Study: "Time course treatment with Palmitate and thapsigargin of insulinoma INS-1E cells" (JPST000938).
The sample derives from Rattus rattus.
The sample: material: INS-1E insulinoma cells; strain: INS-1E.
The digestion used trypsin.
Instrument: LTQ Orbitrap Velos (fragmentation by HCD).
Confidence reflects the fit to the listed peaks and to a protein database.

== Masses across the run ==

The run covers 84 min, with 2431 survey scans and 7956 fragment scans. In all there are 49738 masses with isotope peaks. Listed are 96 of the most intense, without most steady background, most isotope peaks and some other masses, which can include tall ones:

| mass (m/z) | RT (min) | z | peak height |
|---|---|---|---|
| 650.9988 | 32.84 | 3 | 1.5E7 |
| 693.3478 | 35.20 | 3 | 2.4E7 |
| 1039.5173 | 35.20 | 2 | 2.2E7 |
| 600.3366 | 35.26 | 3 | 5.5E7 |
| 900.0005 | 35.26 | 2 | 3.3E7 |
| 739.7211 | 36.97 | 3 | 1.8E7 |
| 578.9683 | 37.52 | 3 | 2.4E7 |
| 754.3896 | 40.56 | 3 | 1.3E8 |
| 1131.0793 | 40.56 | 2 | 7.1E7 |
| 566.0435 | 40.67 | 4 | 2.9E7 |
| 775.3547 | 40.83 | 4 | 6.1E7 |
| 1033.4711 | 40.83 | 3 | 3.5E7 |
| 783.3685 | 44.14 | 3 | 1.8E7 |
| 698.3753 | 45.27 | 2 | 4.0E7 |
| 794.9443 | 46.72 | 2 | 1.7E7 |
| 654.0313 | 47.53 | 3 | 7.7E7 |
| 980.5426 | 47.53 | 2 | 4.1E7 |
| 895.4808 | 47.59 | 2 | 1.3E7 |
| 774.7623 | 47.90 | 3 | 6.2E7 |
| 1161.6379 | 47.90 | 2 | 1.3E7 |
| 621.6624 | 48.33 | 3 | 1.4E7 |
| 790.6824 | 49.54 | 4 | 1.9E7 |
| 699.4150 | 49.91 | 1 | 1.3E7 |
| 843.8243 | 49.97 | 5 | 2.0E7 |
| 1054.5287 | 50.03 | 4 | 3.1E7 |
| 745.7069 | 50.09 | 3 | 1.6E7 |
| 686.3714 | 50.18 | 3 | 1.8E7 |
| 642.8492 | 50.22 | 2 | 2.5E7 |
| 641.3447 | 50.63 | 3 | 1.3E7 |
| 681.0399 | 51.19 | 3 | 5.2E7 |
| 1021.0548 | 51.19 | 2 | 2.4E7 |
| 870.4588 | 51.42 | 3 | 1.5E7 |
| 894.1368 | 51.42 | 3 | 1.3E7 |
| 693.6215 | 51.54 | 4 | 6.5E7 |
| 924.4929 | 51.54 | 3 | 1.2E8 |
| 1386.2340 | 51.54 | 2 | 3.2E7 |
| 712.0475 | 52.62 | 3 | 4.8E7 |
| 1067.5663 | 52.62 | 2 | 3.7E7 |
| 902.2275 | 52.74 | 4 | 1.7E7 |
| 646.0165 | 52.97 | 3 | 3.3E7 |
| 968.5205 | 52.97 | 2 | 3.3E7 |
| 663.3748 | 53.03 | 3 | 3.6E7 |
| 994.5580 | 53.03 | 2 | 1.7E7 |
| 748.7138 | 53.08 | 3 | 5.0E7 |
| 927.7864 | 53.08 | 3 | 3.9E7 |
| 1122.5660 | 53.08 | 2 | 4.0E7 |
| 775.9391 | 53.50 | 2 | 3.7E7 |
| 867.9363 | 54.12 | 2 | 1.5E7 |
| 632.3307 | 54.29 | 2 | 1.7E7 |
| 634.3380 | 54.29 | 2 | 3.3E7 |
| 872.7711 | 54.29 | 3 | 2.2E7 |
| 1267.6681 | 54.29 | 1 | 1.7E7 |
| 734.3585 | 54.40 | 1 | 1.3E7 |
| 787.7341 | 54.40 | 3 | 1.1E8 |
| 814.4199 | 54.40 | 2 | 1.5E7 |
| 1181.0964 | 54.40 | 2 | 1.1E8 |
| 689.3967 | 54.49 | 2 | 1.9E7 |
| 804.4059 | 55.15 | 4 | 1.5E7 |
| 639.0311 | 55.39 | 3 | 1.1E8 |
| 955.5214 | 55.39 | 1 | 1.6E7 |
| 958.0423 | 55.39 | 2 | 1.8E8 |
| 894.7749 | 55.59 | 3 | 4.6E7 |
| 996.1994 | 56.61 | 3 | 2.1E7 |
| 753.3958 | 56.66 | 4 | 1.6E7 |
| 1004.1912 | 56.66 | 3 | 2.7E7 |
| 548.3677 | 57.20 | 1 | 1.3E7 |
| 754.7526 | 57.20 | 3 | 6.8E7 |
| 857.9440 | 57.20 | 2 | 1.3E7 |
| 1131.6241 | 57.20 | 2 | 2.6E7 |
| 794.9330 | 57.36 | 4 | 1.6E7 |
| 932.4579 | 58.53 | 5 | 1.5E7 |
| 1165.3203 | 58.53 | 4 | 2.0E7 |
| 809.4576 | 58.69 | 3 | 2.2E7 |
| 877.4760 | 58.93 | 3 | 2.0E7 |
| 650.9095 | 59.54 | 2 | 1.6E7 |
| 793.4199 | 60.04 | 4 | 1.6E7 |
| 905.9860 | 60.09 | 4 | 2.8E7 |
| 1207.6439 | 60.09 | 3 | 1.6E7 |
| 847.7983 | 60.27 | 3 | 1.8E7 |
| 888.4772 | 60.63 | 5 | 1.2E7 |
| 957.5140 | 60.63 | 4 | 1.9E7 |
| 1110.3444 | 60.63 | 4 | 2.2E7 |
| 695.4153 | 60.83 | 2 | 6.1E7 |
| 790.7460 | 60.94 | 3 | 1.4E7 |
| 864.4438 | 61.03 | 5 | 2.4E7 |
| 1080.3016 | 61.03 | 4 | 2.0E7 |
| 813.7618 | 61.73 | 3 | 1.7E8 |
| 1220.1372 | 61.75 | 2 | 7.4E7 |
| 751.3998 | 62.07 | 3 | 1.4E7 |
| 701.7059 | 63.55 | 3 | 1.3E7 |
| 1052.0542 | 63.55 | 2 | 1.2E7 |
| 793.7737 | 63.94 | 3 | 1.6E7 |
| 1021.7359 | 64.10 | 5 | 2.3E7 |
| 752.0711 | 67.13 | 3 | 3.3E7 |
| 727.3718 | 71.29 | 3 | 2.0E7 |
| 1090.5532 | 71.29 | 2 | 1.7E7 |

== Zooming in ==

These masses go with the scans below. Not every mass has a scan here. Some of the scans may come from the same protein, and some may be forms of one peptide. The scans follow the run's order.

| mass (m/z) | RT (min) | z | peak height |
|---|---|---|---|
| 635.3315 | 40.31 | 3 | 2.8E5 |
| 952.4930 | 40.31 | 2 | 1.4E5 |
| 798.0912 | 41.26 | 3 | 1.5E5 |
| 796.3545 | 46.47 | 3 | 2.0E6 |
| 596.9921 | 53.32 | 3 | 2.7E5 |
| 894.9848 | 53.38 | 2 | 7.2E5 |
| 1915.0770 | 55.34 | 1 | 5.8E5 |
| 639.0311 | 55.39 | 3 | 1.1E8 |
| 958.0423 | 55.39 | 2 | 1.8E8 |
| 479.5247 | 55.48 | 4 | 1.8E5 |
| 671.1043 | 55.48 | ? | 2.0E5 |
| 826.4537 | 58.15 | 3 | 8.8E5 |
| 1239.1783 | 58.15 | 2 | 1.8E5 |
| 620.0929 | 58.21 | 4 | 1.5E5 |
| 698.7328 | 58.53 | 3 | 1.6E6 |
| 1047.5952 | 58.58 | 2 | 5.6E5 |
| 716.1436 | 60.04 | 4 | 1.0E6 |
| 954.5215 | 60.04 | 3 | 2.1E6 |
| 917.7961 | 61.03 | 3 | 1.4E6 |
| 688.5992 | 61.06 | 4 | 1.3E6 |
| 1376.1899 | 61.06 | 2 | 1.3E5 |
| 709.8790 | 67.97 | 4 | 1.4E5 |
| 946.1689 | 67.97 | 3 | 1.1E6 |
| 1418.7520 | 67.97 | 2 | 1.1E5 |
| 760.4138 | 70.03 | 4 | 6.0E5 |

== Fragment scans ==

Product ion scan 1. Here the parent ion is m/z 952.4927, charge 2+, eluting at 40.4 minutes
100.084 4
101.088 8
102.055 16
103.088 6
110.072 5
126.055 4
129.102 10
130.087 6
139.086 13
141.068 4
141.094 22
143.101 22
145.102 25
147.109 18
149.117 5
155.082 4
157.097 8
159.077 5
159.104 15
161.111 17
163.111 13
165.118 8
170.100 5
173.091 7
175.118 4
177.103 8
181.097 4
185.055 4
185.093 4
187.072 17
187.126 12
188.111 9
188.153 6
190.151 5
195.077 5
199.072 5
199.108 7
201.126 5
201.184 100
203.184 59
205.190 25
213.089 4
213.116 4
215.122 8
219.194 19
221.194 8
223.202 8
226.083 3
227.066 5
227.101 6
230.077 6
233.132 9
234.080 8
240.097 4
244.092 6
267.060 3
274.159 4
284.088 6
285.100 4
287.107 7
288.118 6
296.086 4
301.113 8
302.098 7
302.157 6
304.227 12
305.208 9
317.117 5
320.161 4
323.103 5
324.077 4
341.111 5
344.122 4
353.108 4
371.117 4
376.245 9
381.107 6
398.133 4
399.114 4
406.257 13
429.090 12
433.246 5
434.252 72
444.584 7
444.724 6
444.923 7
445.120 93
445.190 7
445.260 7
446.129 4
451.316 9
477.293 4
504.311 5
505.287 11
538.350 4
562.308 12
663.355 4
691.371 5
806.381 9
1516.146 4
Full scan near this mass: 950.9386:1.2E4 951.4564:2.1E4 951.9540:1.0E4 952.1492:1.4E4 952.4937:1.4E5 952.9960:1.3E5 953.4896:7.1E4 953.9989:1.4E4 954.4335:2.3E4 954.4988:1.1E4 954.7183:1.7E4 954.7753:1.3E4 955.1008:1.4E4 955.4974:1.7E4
Ions assigned: 451.316 y1 +K[iTRAQ8plex] | 538.350 y2 +S | 434.252 b1 +[iTRAQ8plex]-E | 505.287 b2 +A | 562.308 b3 +G | 806.381 b5 +ED | 406.257 a1 | 477.293 a2 | 102.055 E immonium | 305.208 cleaved tag
Peptide call: [iTRAQ8plex]-EAGEDNEGFLSK[iTRAQ8plex]
Confidence in the match: very likely, 90%

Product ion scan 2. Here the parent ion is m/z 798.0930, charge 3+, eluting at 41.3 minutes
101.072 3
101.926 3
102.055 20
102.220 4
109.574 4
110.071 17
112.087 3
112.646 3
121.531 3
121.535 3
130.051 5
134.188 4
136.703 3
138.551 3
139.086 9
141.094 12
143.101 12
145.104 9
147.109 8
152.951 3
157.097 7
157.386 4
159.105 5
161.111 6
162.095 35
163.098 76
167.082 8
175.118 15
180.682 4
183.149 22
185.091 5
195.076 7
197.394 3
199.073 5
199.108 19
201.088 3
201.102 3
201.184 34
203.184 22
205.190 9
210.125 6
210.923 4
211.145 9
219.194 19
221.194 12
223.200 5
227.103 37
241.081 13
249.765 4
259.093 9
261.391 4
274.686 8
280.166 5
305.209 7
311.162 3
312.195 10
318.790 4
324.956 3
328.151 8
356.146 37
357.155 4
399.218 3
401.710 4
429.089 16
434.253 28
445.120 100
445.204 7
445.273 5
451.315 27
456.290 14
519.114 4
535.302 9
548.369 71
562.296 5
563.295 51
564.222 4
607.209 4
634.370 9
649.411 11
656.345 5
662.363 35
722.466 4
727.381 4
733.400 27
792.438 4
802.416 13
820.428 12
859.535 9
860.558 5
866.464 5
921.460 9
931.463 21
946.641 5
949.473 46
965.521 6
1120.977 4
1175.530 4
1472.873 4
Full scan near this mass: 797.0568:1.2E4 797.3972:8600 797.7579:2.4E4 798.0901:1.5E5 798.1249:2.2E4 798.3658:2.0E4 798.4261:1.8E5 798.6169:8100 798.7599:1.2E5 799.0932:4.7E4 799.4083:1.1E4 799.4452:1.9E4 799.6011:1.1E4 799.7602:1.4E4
Ions assigned: 451.315 y1 +K[iTRAQ8plex] | 548.369 y2 +P | 274.686 y2++ | 649.411 y3 +T | 434.253 b1 +[iTRAQ8plex]-E | 563.295 b2 +E | 662.363 b3 +V | 733.400 b4 +A | 820.428 b5 +S | 949.473 b6 +E | 802.416 b5-H2O | 931.463 b6-H2O | 535.302 a2 | 634.370 a3 | 792.438 a5 | 312.195 int(PIT) | 356.146 int(EPE) | 399.218 int(SPIT) | 102.055 E immonium | 305.209 cleaved tag | 357.155 int(EPE) isotope
Peptide call: [iTRAQ8plex]-EEVASEPEEAASPITPK[iTRAQ8plex]
Confidence in the match: near certain, 99%

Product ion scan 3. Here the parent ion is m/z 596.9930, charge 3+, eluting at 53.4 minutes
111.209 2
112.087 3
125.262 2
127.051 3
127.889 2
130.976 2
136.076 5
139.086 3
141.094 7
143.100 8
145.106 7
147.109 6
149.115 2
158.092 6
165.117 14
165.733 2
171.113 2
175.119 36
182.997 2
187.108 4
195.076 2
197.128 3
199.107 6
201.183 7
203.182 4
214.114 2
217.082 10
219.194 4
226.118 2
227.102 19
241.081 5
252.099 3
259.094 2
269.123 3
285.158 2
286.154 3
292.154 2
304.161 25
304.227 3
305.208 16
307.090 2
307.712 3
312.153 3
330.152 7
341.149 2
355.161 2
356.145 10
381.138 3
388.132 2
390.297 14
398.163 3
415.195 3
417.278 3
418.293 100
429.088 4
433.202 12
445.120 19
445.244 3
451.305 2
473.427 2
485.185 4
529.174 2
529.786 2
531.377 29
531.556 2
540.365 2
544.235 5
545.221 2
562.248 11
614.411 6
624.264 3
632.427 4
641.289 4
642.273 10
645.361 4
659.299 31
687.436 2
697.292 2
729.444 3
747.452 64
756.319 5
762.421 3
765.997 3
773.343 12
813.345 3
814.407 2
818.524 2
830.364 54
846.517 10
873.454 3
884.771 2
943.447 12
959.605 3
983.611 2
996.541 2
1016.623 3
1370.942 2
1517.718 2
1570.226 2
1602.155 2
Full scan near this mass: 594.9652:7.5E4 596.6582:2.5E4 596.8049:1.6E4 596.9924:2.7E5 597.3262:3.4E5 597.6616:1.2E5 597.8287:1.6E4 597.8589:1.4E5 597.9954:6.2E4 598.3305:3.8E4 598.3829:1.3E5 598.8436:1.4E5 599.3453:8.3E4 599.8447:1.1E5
Ions assigned: 175.119 y1 +R | 304.161 y2 +E | 433.202 y3 +E | 562.248 y4 +E | 659.299 y5 +P | 330.152 y5++ | 773.343 y6 +N | 830.364 y7 +G | 943.447 y8 +I | 418.293 b1 +[iTRAQ8plex]-I | 531.377 b2 +I | 632.427 b3 +T | 747.452 b4 +D | 846.517 b5 +V | 959.605 b6 +I | 1016.623 b7 +G | 158.092 y1-NH3 | 286.154 y2-H2O | 415.195 y3-H2O | 544.235 y4-H2O | 545.221 y4-NH3 | 641.289 y5-H2O | 642.273 y5-NH3 | 756.319 y6-NH3 | 813.345 y7-NH3 | 614.411 b3-H2O | 729.444 b4-H2O | 390.297 a1 | 818.524 a5 | 171.113 int(IG) | 199.107 int(PE-CO) | 217.082 int(TD) | 227.102 int(PE) | 241.081 int(EE-H2O) | 259.094 int(EE) | 269.123 int(GNP) | 285.158 int(IGN) | 341.149 int(NPE) | 356.145 int(PEE) | 388.132 int(EEE) | 398.163 int(GNPE) | 485.185 int(PEEE) | 112.087 R-NH3 immonium | 305.208 cleaved tag
Peptide call: [iTRAQ8plex]-IITDVIGNPEEER
Confidence in the match: near certain, 99%

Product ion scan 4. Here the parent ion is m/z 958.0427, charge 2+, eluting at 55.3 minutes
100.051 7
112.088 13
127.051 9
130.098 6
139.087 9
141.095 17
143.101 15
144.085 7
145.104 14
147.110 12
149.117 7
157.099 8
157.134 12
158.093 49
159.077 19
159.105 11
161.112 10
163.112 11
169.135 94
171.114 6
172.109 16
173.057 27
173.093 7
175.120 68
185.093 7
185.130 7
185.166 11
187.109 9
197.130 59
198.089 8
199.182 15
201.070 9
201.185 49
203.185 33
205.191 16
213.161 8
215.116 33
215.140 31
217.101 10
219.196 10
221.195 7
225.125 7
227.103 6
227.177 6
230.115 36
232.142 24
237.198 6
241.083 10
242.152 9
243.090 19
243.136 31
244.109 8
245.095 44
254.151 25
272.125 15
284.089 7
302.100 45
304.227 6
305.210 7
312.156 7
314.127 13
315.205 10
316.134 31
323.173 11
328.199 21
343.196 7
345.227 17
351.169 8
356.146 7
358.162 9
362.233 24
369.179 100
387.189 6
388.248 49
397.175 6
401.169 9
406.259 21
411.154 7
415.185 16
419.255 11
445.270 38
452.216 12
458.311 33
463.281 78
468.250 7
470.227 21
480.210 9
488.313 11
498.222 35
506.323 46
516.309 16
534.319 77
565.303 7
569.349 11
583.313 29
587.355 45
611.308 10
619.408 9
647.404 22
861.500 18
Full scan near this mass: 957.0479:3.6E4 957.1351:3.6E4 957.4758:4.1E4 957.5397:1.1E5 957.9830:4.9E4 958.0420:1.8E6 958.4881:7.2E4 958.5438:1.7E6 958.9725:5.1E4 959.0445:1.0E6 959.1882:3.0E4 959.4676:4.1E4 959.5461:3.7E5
Ions assigned: 175.120 y1 +R | 232.142 y2 +G | 345.227 y3 +L | 458.311 y4 +L | 587.355 y5 +E | 406.259 b1 +[iTRAQ8plex]-T | 463.281 b2 +G | 534.319 b3 +A | 647.404 b4 +I | 861.500 b6 +VD | 158.093 y1-NH3 | 215.116 y2-NH3 | 328.199 y3-NH3 | 569.349 y5-H2O | 445.270 b2-H2O | 516.309 b3-H2O | 506.323 a3 | 619.408 a4 | 242.152 int(GAI) | 254.151 int(PVG) | 272.125 int(VGD) | 284.089 int(GDE-H2O) | 302.100 int(GDE) | 312.156 int(DVP) | 358.162 int(DEL) | 369.179 int(PVGD) | 401.169 int(VGDE) | 415.185 int(GDEL) | 498.222 int(PVGDE) | 611.308 int(PVGDEL) | 112.088 R-NH3 immonium | 305.210 cleaved tag
Peptide call: [iTRAQ8plex]-TGAIVDVPVGDELLGR
Confidence in the match: near certain, 99%

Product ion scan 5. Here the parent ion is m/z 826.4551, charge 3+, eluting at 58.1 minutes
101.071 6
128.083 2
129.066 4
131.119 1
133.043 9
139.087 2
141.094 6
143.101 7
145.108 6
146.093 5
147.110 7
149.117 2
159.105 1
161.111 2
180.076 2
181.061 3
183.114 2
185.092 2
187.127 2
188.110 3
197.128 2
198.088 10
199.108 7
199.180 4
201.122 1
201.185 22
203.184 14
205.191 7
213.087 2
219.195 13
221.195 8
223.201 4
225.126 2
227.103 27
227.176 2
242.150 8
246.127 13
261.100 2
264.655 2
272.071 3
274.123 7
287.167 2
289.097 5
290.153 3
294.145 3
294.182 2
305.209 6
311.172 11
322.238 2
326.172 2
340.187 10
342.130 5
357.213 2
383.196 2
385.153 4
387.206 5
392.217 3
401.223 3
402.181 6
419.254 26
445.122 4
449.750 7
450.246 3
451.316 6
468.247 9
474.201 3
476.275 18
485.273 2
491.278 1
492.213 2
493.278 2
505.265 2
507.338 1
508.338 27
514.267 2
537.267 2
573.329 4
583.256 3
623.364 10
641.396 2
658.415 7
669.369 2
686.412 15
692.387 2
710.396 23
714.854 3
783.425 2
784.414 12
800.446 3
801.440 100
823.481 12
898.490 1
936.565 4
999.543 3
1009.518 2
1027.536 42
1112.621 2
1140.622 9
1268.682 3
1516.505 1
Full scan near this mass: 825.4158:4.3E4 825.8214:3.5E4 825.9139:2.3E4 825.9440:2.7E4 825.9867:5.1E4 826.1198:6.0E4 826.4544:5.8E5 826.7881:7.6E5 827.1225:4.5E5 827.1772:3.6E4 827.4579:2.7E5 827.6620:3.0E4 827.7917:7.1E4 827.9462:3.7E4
Ions assigned: 451.316 y1 +K[iTRAQ8plex] | 508.338 y2 +G | 623.364 y3 +D | 710.396 y4 +S | 823.481 y5 +L | 936.565 y6 +L | 669.369 y9++ +QC[Carbamidomethyl]L | 419.254 b1 +[iTRAQ8plex]-N | 476.275 b2 +G | 573.329 b3 +P | 686.412 b4 +L | 801.440 b5 +D | 898.490 b6 +P | 1027.536 b7 +E | 1140.622 b8 +L | 1268.682 b9 +Q | 692.387 y4-H2O | 783.425 b5-H2O | 784.414 b5-NH3 | 1009.518 b7-H2O | 658.415 a4 | 999.543 a7 | 1112.621 a8 | 183.114 int(LS-H2O) | 185.092 int(DP-CO) | 199.108 int(PE-CO) | 199.180 int(LL-CO) | 201.122 int(LS) | 213.087 int(DP) | 227.103 int(PE) | 227.176 int(LL) | 242.150 int(LQ) | 246.127 int(C[Carbamidomethyl]L-CO) | 261.100 int(QC[Carbamidomethyl]-CO) | 274.123 int(C[Carbamidomethyl]L) | 289.097 int(QC[Carbamidomethyl]) | 326.172 int(PLD) | 340.187 int(PEL) | 342.130 int(DPE) | 383.196 int(GPLD) | 387.206 int(C[Carbamidomethyl]LL) | 402.181 int(LQC[Carbamidomethyl]) | 468.247 int(PELQ) | 101.071 Q immonium | 133.043 C(cam) immonium | 305.209 cleaved tag
Peptide call: [iTRAQ8plex]-NGPLDPELQC[Carbamidomethyl]LLLSDGK[iTRAQ8plex]
Confidence in the match: near certain, 99%

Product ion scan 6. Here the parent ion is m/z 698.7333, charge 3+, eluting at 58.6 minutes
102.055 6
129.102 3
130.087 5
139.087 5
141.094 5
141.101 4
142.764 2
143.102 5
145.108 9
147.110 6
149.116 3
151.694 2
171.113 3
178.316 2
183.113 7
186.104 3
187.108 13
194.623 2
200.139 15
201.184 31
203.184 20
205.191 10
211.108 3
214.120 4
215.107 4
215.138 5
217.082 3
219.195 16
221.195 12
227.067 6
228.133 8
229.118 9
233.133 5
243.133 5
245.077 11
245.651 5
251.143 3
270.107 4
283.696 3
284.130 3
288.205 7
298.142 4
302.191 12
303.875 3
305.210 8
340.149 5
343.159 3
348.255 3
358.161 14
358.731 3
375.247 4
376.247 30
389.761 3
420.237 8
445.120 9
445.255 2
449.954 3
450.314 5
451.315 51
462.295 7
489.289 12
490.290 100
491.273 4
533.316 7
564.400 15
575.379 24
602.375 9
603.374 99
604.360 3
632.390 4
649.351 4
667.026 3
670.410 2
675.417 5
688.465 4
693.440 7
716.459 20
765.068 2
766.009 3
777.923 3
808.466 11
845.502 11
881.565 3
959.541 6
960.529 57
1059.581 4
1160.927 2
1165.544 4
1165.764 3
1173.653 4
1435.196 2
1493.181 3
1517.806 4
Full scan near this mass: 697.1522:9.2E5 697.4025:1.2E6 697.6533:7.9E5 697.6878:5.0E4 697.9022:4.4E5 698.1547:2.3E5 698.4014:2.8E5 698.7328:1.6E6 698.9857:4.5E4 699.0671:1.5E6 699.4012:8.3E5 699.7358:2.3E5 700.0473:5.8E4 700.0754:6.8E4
Ions assigned: 451.315 y1 +K[iTRAQ8plex] | 564.400 y2 +L | 693.440 y3 +E | 808.466 y4 +D | 376.247 b1 +[iTRAQ8plex]-A | 490.290 b2 +N | 603.374 b3 +I | 716.459 b4 +L | 845.502 b5 +E | 960.529 b6 +D | 1059.581 b7 +V | 348.255 a1 | 462.295 a2 | 575.379 a3 | 688.465 a4 | 200.139 int(NI-CO) | 214.120 int(VN) | 215.138 int(LE-CO) | 217.082 int(ED-CO) | 227.067 int(ED-H2O) | 228.133 int(NI) | 229.118 int(LD) | 243.133 int(LE) | 245.077 int(ED) | 340.149 int(LED-H2O) | 343.159 int(NLD) | 358.161 int(LED) | 102.055 E immonium | 305.210 cleaved tag
Peptide call: [iTRAQ8plex]-ANILEDVNLDELK[iTRAQ8plex]
Confidence in the match: near certain, 99%

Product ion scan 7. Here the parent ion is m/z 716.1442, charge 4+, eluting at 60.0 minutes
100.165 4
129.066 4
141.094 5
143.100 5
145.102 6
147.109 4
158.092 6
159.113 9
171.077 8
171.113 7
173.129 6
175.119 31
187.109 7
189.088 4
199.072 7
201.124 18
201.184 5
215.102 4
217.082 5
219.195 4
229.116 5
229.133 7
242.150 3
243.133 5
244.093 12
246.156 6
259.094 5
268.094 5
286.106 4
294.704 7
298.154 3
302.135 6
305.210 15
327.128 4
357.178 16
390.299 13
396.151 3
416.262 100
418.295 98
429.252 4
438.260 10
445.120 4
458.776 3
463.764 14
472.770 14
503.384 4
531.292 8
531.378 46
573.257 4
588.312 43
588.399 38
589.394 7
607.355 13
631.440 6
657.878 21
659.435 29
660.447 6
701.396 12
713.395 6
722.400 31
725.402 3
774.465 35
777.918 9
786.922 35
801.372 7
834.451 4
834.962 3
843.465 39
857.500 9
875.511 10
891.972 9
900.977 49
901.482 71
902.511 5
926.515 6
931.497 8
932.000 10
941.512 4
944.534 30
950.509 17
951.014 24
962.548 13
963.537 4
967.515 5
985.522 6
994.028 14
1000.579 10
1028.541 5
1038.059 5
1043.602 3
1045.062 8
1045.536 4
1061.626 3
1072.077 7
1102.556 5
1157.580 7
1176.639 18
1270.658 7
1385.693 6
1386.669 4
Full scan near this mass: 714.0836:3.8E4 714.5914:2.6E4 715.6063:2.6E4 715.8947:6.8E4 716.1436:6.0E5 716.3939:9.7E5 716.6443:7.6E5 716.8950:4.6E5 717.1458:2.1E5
Ions assigned: 175.119 y1 +R | 246.156 y2 +A | 416.262 y4 +GI | 531.292 y5 +D | 588.312 y6 +G | 701.396 y7 +I | 1000.579 y10 +VLS | 607.355 y12++ +GR | 657.878 y13++ +T | 722.400 y14++ +E | 786.922 y15++ +E | 843.465 y16++ +L | 900.977 y17++ +D | 950.509 y18++ +V | 994.028 y19++ +S | 418.295 b1 +[iTRAQ8plex]-I | 531.378 b2 +L | 588.399 b3 +G | 659.435 b4 +A | 774.465 b5 +D | 875.511 b6 +T | 962.548 b7 +S | 1061.626 b8 +V | 1176.639 b9 +D | 931.497 b15++ | 158.092 y1-NH3 | 229.133 y2-NH3 | 713.395 y14-H2O++ | 777.918 y15-H2O++ | 834.451 y16-H2O++ | 891.972 y17-H2O++ | 941.512 y18-H2O++ | 985.522 y19-NH3++ | 857.500 b6-H2O | 944.534 b7-H2O | 1043.602 b8-H2O | 1072.077 b18-H2O++ | 390.299 a1 | 503.384 a2 | 631.440 a4 | 129.066 int(GA) | 159.113 int(SV-CO) | 171.077 int(TS-H2O) | 171.113 int(LG) | 173.129 int(LS-CO) | 187.109 int(SV) | 189.088 int(TS) | 199.072 int(DT-H2O) | 201.124 int(LS) | 215.102 int(VD) | 217.082 int(DT) | 229.116 int(DL) | 242.150 int(LGA) | 243.133 int(LE) | 244.093 int(GAD) | 259.094 int(EE) | 302.135 int(SVD) | 357.178 int(LGAD) | 305.210 cleaved tag | 589.394 b3 isotope | 660.447 b4 isotope | 834.962 y16-H2O++ isotope | 901.482 y17++ isotope | 932.000 b15++ isotope | 951.014 y18++ isotope | 963.537 b7 isotope
Peptide call: [iTRAQ8plex]-ILGADTSVDLEETGRVLSIGDGIAR
Confidence in the match: near certain, 99%

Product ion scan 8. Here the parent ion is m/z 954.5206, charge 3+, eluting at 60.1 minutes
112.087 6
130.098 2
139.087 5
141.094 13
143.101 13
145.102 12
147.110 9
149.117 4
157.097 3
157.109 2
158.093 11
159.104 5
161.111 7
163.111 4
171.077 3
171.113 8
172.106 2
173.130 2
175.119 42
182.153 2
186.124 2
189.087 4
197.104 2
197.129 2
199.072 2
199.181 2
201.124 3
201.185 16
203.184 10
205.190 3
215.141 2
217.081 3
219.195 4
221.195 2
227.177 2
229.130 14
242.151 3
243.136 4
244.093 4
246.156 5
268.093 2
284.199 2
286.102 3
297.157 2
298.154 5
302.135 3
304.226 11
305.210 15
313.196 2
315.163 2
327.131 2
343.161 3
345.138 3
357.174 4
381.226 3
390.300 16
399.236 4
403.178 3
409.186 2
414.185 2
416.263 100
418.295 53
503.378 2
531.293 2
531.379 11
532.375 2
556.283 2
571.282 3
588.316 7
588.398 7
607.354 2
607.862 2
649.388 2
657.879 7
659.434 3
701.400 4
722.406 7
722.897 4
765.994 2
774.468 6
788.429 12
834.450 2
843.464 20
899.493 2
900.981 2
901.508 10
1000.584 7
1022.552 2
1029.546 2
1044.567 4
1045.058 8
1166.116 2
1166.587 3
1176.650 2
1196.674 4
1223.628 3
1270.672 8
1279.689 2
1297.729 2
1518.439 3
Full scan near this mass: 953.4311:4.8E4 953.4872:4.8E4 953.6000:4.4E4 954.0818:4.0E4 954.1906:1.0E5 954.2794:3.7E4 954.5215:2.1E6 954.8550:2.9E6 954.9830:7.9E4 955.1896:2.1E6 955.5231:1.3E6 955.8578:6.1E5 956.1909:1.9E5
The same neutral mass as scan 7, at another charge and at about the same time. Recurring here: that scan's y6, y7, y10, y12++, y13++, y14++, y16++ and y17++.
Ions assigned: 175.119 y1 +R | 246.156 y2 +A | 416.263 y4 +GI | 531.293 y5 +D | 588.316 y6 +G | 701.400 y7 +I | 788.429 y8 +S | 901.508 y9 +L | 1000.584 y10 +V | 607.354 y12++ +GR | 657.879 y13++ +T | 722.406 y14++ +E | 843.464 y16++ +LE | 900.981 y17++ +D | 1044.567 y20++ +TSV | 418.295 b1 +[iTRAQ8plex]-I | 531.379 b2 +L | 588.398 b3 +G | 659.434 b4 +A | 774.468 b5 +D | 1176.650 b9 | 1166.116 b20++ | 1223.628 b21++ +D | 157.109 y1-H2O | 158.093 y1-NH3 | 229.130 y2-NH3 | 399.236 y4-NH3 | 571.282 y6-NH3 | 1196.674 y12-NH3 | 1297.729 y13-NH3 | 834.450 y16-H2O++ | 390.300 a1 | 503.378 a2 | 171.077 int(TS-H2O) | 171.113 int(LG) | 173.130 int(LS-CO) | 189.087 int(TS) | 199.072 int(DT-H2O) | 201.124 int(LS) | 215.141 int(LE-CO) | 217.081 int(DT) | 242.151 int(LGA) | 243.136 int(LE) | 244.093 int(GAD) | 302.135 int(SVD) | 313.196 int(GRV) | 343.161 int(IGDG) | 345.138 int(GADT) | 357.174 int(LGAD) | 403.178 int(DTSV) | 112.087 R-NH3 immonium | 305.210 cleaved tag | 532.375 b2 isotope | 607.862 y12++ isotope | 722.897 y14++ isotope | 1045.058 y20++ isotope
Peptide call: [iTRAQ8plex]-ILGADTSVDLEETGRVLSIGDGIAR
Confidence in the match: near certain, 99%

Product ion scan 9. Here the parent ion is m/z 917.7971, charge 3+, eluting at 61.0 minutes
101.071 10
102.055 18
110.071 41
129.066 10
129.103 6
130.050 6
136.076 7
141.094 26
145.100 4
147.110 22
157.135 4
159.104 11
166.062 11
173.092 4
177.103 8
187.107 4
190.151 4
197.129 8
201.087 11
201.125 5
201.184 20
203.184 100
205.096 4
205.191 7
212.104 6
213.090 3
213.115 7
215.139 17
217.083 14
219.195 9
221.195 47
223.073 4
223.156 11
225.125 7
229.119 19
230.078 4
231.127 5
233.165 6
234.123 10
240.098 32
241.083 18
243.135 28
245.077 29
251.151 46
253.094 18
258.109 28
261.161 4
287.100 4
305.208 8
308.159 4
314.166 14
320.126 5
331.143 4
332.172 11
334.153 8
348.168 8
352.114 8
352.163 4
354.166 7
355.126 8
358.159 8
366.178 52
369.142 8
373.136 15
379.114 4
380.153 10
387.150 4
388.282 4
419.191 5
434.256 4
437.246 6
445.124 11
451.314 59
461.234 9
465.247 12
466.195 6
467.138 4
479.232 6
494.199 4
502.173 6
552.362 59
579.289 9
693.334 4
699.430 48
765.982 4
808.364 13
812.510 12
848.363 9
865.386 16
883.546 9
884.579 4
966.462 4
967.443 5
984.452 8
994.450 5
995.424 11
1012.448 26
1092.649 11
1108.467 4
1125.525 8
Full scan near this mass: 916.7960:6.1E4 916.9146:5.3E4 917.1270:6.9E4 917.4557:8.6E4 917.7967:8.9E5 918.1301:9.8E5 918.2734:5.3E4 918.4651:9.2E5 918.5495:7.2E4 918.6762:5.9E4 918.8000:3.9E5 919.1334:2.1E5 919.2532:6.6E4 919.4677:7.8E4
Ions assigned: 451.314 y1 +K[iTRAQ8plex] | 552.362 y2 +T | 699.430 y3 +F | 812.510 y4 +L | 883.546 y5 +A | 251.151 b2 +LH | 366.178 b3 +D | 465.247 b4 +V | 579.289 b5 +N | 693.334 b6 +N | 808.364 b7 +D | 865.386 b8 +G | 1012.448 b9 +F | 1125.525 b10 +L | 348.168 b3-H2O | 848.363 b8-NH3 | 994.450 b9-H2O | 995.424 b9-NH3 | 1108.467 b10-NH3 | 223.156 a2 | 437.246 a4 | 984.452 a9 | 287.100 int(NDG) | 314.166 int(LEA) | 320.126 int(DGF) | 352.163 int(HDV) | 355.126 int(DEQ-H2O) | 358.159 int(LDE) | 369.142 int(EQE-H2O) | 373.136 int(DEQ) | 387.150 int(EQE) | 461.234 int(EALF) | 502.173 int(DEQE) | 101.071 Q immonium | 102.055 E immonium | 110.071 H immonium | 305.208 cleaved tag
Peptide call: LHDVNNDGFLDEQELEALFTK[iTRAQ8plex]
Confidence in the match: near certain, 99%

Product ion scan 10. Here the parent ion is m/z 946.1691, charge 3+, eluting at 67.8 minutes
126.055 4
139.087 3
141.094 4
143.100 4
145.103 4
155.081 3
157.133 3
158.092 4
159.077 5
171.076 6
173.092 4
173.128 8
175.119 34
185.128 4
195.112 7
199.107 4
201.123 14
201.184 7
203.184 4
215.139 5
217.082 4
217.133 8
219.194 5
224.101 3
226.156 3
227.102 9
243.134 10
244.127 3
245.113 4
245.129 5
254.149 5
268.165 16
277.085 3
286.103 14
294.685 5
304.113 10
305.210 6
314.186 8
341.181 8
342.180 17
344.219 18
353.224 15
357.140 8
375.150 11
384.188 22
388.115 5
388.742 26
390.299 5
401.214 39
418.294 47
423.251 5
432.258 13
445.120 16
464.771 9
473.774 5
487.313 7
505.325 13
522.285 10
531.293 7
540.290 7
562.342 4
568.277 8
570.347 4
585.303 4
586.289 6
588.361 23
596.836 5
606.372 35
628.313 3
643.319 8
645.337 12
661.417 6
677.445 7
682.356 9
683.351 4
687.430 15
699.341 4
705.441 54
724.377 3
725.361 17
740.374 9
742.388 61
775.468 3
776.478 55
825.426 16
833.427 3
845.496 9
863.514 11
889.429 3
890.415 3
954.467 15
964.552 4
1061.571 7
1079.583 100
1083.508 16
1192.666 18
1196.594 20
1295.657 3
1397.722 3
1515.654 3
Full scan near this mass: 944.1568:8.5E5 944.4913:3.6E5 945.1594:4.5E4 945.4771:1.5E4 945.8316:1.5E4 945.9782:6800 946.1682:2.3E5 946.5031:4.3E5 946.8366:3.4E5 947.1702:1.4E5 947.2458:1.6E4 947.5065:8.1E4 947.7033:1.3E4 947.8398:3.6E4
Ions assigned: 175.119 y1 +R | 401.214 y3 +PE | 645.337 y5 +PF | 742.388 y6 +P | 889.429 y7 +M[Oxidation] | 418.294 b1 +[iTRAQ8plex]-L | 505.325 b2 +S | 606.372 b3 +T | 705.441 b4 +V | 776.478 b5 +A | 863.514 b6 +S | 964.552 b7 +T | 1079.583 b8 +D | 1192.666 b9 +I | 158.092 y1-NH3 | 384.188 y3-NH3 | 628.313 y5-NH3 | 724.377 y6-H2O | 725.361 y6-NH3 | 825.426 y7-CH4SO | 954.467 y8-CH4SO | 1083.508 y9-CH4SO | 1196.594 y10-CH4SO | 1295.657 y11-CH4SO | 487.313 b2-H2O | 588.361 b3-H2O | 687.430 b4-H2O | 845.496 b6-H2O | 1061.571 b8-H2O | 390.299 a1 | 677.445 a4 | 155.081 int(AT-H2O) | 157.133 int(LA-CO) | 159.077 int(AS) | 173.092 int(AT) | 173.128 int(TV-CO) | 185.128 int(LA) | 195.112 int(PP) | 199.107 int(PE-CO) | 201.123 int(TV) | 215.139 int(LE-CO) | 217.082 int(TD) | 217.133 int(PF-CO) | 227.102 int(PE) | 243.134 int(LE) | 245.129 int(PF) | 277.085 int(EM[Oxidation]) | 286.103 int(STD-H2O) | 304.113 int(STD) | 342.180 int(PPF) | 375.150 int(ASTD) | 568.277 int(PPFPE) | 305.210 cleaved tag
Peptide call: [iTRAQ8plex]-LSTVASTDILATVLEEM[Oxidation]PPFPER
Confidence in the match: near certain, 99%

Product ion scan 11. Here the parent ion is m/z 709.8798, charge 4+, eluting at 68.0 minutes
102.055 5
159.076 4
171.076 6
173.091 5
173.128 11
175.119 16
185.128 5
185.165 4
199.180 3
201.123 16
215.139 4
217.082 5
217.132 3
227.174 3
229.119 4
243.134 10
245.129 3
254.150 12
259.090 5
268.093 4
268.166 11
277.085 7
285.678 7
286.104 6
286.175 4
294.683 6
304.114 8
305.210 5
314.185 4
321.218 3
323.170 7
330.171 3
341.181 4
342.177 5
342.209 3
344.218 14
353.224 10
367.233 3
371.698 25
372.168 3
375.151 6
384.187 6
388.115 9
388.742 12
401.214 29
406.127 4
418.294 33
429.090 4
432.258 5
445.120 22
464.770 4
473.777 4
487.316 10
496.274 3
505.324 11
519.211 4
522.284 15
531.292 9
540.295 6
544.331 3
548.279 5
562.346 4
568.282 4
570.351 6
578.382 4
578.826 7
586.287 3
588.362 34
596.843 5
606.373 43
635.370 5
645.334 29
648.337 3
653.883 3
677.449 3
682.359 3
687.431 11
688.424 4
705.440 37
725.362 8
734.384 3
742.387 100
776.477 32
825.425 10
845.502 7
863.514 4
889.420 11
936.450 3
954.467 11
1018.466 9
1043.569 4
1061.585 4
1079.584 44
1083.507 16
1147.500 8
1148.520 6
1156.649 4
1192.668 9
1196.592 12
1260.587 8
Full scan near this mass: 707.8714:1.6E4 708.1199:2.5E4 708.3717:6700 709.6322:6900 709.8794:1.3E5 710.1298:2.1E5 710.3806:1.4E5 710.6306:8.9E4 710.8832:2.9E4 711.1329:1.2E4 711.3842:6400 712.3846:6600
Same neutral mass as scan 10, in a different charge state and at about the same time. Recurring here: scan 10's b6, b8, b9, y1, y3, y5, y6 and y7.
Ions assigned: 175.119 y1 +R | 401.214 y3 +PE | 548.279 y4 +F | 645.334 y5 +P | 323.170 y5++ | 742.387 y6 +P | 371.698 y6++ | 889.420 y7 +M[Oxidation] | 1018.466 y8 +E | 1147.500 y9 +E | 1260.587 y10 +L | 418.294 b1 +[iTRAQ8plex]-L | 505.324 b2 +S | 606.373 b3 +T | 705.440 b4 +V | 776.477 b5 +A | 863.514 b6 +S | 1079.584 b8 +TD | 1192.668 b9 +I | 384.187 y3-NH3 | 725.362 y6-NH3 | 825.425 y7-CH4SO | 954.467 y8-CH4SO | 1083.507 y9-CH4SO | 1196.592 y10-CH4SO | 487.316 b2-H2O | 588.362 b3-H2O | 687.431 b4-H2O | 845.502 b6-H2O | 1061.585 b8-H2O | 578.382 a3 | 677.449 a4 | 159.076 int(AS) | 173.091 int(AT) | 173.128 int(TV-CO) | 185.128 int(LA) | 199.180 int(IL-CO) | 201.123 int(TV) | 215.139 int(LE-CO) | 217.082 int(TD) | 217.132 int(PF-CO) | 227.174 int(IL) | 229.119 int(DI) | 243.134 int(LE) | 245.129 int(PF) | 259.090 int(EE) | 268.166 int(LAT-H2O) | 277.085 int(EM[Oxidation]) | 286.104 int(STD-H2O) | 286.175 int(LAT) | 304.114 int(STD) | 342.177 int(PPF) | 375.151 int(ASTD) | 388.115 int(EEM[Oxidation]-H2O) | 406.127 int(EEM[Oxidation]) | 519.211 int(LEEM[Oxidation]) | 568.282 int(PPFPE) | 102.055 E immonium | 305.210 cleaved tag | 688.424 b4-H2O isotope | 1148.520 y9 isotope
Peptide call: [iTRAQ8plex]-LSTVASTDILATVLEEM[Oxidation]PPFPER
Confidence in the match: near certain, 99%

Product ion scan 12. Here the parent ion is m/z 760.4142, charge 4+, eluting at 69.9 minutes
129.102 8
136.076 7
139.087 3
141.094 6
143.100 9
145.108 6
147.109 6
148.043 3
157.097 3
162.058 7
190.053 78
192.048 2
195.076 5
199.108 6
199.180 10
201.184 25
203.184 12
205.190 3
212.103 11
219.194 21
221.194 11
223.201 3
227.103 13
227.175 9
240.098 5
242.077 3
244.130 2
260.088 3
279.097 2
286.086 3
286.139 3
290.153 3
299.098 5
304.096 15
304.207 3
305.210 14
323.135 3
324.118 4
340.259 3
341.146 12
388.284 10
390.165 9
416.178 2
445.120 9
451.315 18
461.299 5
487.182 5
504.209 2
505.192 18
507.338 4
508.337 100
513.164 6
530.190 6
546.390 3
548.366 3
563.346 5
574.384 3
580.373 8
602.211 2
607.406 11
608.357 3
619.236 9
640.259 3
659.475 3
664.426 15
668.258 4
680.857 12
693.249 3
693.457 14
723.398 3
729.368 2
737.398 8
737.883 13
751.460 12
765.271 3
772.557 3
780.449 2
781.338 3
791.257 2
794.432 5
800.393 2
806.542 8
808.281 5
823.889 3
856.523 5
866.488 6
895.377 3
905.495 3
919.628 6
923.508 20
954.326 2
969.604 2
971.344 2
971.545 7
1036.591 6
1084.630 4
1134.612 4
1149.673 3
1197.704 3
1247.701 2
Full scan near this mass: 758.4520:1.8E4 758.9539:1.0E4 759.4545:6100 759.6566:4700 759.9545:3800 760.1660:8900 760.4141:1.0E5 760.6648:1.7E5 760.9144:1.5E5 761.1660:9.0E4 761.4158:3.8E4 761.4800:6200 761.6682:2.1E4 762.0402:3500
Ions assigned: 451.315 y1 +K[iTRAQ8plex] | 508.337 y2 +G | 607.406 y3 +V | 304.207 y3++ | 664.426 y4 +G | 751.460 y5 +S | 866.488 y6 +D | 923.508 y7 +G | 1036.591 y8 +I | 1149.673 y9 +L | 190.053 b1 +[Acetyl]-M[Oxidation] | 304.096 b2 +N | 530.190 b4 +PE | 693.249 b5 +Y | 808.281 b6 +D | 971.344 b7 +Y | 905.495 y7-H2O | 969.604 y13-NH3++ | 240.098 b2-CH4SO | 286.086 b2-H2O | 513.164 b4-NH3 | 791.257 b6-NH3 | 954.326 b7-NH3 | 823.889 b10-NH3++ | 162.058 a1 | 129.102 int(GV-CO) | 157.097 int(GV) | 199.108 int(PE-CO) | 199.180 int(LL-CO) | 212.103 int(NP) | 227.103 int(PE) | 227.175 int(LL) | 242.077 int(GDS-H2O) | 244.130 int(SGV) | 260.088 int(GDS) | 279.097 int(YD) | 286.139 int(IGD) | 323.135 int(NPE-H2O) | 340.259 int(LLL) | 341.146 int(NPE) | 390.165 int(PEY) | 504.209 int(NPEY) | 505.192 int(PEYD) | 546.390 int(K[iTRAQ8plex]L) | 580.373 int(FK[iTRAQ8plex]) | 659.475 int(K[iTRAQ8plex]LL) | 668.258 int(PEYDY) | 693.457 int(LFK[iTRAQ8plex]) | 772.557 int(K[iTRAQ8plex]LLL) | 781.338 int(PEYDYL) | 806.542 int(LFK[iTRAQ8plex]L) | 856.523 int(YLFK[iTRAQ8plex]) | 136.076 Y immonium | 305.210 cleaved tag
Peptide call: [Acetyl]-M[Oxidation]NPEYDYLFK[iTRAQ8plex]LLLIGDSGVGK[iTRAQ8plex]
Confidence in the match: near certain, 99%

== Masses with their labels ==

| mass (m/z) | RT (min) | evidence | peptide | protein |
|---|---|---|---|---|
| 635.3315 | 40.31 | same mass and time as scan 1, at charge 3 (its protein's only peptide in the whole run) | [iTRAQ8plex]-EAGEDNEGFLSK[iTRAQ8plex] | Dnaja3 (rests on one peptide) |
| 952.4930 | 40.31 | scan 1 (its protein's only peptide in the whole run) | [iTRAQ8plex]-EAGEDNEGFLSK[iTRAQ8plex] | Dnaja3 (rests on one peptide) |
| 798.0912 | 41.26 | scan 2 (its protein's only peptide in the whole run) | [iTRAQ8plex]-EEVASEPEEAASPITPK[iTRAQ8plex] | Nop56 (rests on one peptide) |
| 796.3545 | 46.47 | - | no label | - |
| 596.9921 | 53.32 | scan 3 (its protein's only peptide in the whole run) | [iTRAQ8plex]-IITDVIGNPEEER | Smarcd2 (rests on one peptide) |
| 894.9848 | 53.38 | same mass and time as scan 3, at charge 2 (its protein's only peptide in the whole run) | [iTRAQ8plex]-IITDVIGNPEEER | Smarcd2 (rests on one peptide) |
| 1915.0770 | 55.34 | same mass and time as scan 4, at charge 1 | [iTRAQ8plex]-TGAIVDVPVGDELLGR | Atp5f1a |
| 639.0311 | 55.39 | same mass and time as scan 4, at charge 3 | [iTRAQ8plex]-TGAIVDVPVGDELLGR | Atp5f1a |
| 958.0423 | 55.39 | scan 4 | [iTRAQ8plex]-TGAIVDVPVGDELLGR | Atp5f1a |
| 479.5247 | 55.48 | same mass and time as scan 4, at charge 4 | [iTRAQ8plex]-TGAIVDVPVGDELLGR | Atp5f1a |
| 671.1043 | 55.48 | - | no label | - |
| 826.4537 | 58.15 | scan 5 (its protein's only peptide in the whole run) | [iTRAQ8plex]-NGPLDPELQC[Carbamidomethyl]LLLSDGK[iTRAQ8plex] | Slc37a1 (rests on one peptide) |
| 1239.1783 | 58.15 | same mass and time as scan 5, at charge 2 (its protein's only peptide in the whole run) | [iTRAQ8plex]-NGPLDPELQC[Carbamidomethyl]LLLSDGK[iTRAQ8plex] | Slc37a1 (rests on one peptide) |
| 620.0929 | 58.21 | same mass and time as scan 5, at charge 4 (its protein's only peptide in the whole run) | [iTRAQ8plex]-NGPLDPELQC[Carbamidomethyl]LLLSDGK[iTRAQ8plex] | Slc37a1 (rests on one peptide) |
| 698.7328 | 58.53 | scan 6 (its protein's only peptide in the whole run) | [iTRAQ8plex]-ANILEDVNLDELK[iTRAQ8plex] | Mdn1 (rests on one peptide) |
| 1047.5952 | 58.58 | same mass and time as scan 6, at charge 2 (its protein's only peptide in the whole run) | [iTRAQ8plex]-ANILEDVNLDELK[iTRAQ8plex] | Mdn1 (rests on one peptide) |
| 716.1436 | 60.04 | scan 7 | [iTRAQ8plex]-ILGADTSVDLEETGRVLSIGDGIAR | Atp5f1a |
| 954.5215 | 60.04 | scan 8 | [iTRAQ8plex]-ILGADTSVDLEETGRVLSIGDGIAR | Atp5f1a |
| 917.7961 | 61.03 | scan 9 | LHDVNNDGFLDEQELEALFTK[iTRAQ8plex] | Nucb2 |
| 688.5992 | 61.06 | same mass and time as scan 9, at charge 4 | LHDVNNDGFLDEQELEALFTK[iTRAQ8plex] | Nucb2 |
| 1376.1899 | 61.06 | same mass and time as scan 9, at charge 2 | LHDVNNDGFLDEQELEALFTK[iTRAQ8plex] | Nucb2 |
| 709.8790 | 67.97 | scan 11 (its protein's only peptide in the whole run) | [iTRAQ8plex]-LSTVASTDILATVLEEM[Oxidation]PPFPER | Ap2a2 (rests on one peptide) |
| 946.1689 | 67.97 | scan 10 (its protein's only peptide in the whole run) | [iTRAQ8plex]-LSTVASTDILATVLEEM[Oxidation]PPFPER | Ap2a2 (rests on one peptide) |
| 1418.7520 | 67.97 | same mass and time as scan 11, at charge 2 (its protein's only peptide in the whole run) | [iTRAQ8plex]-LSTVASTDILATVLEEM[Oxidation]PPFPER | Ap2a2 (rests on one peptide) |
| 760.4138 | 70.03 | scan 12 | [Acetyl]-M[Oxidation]NPEYDYLFK[iTRAQ8plex]LLLIGDSGVGK[iTRAQ8plex] | Rab1A (or a close relative) |

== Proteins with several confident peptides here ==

- Scans 4, 7 and 8: 2 peptides of ATP synthase F(1) complex subunit alpha, mitochondrial (Atp5f1a, P15999, Rattus norvegicus). These scans cover residues 59-83 and 134-149 of its 553 residues.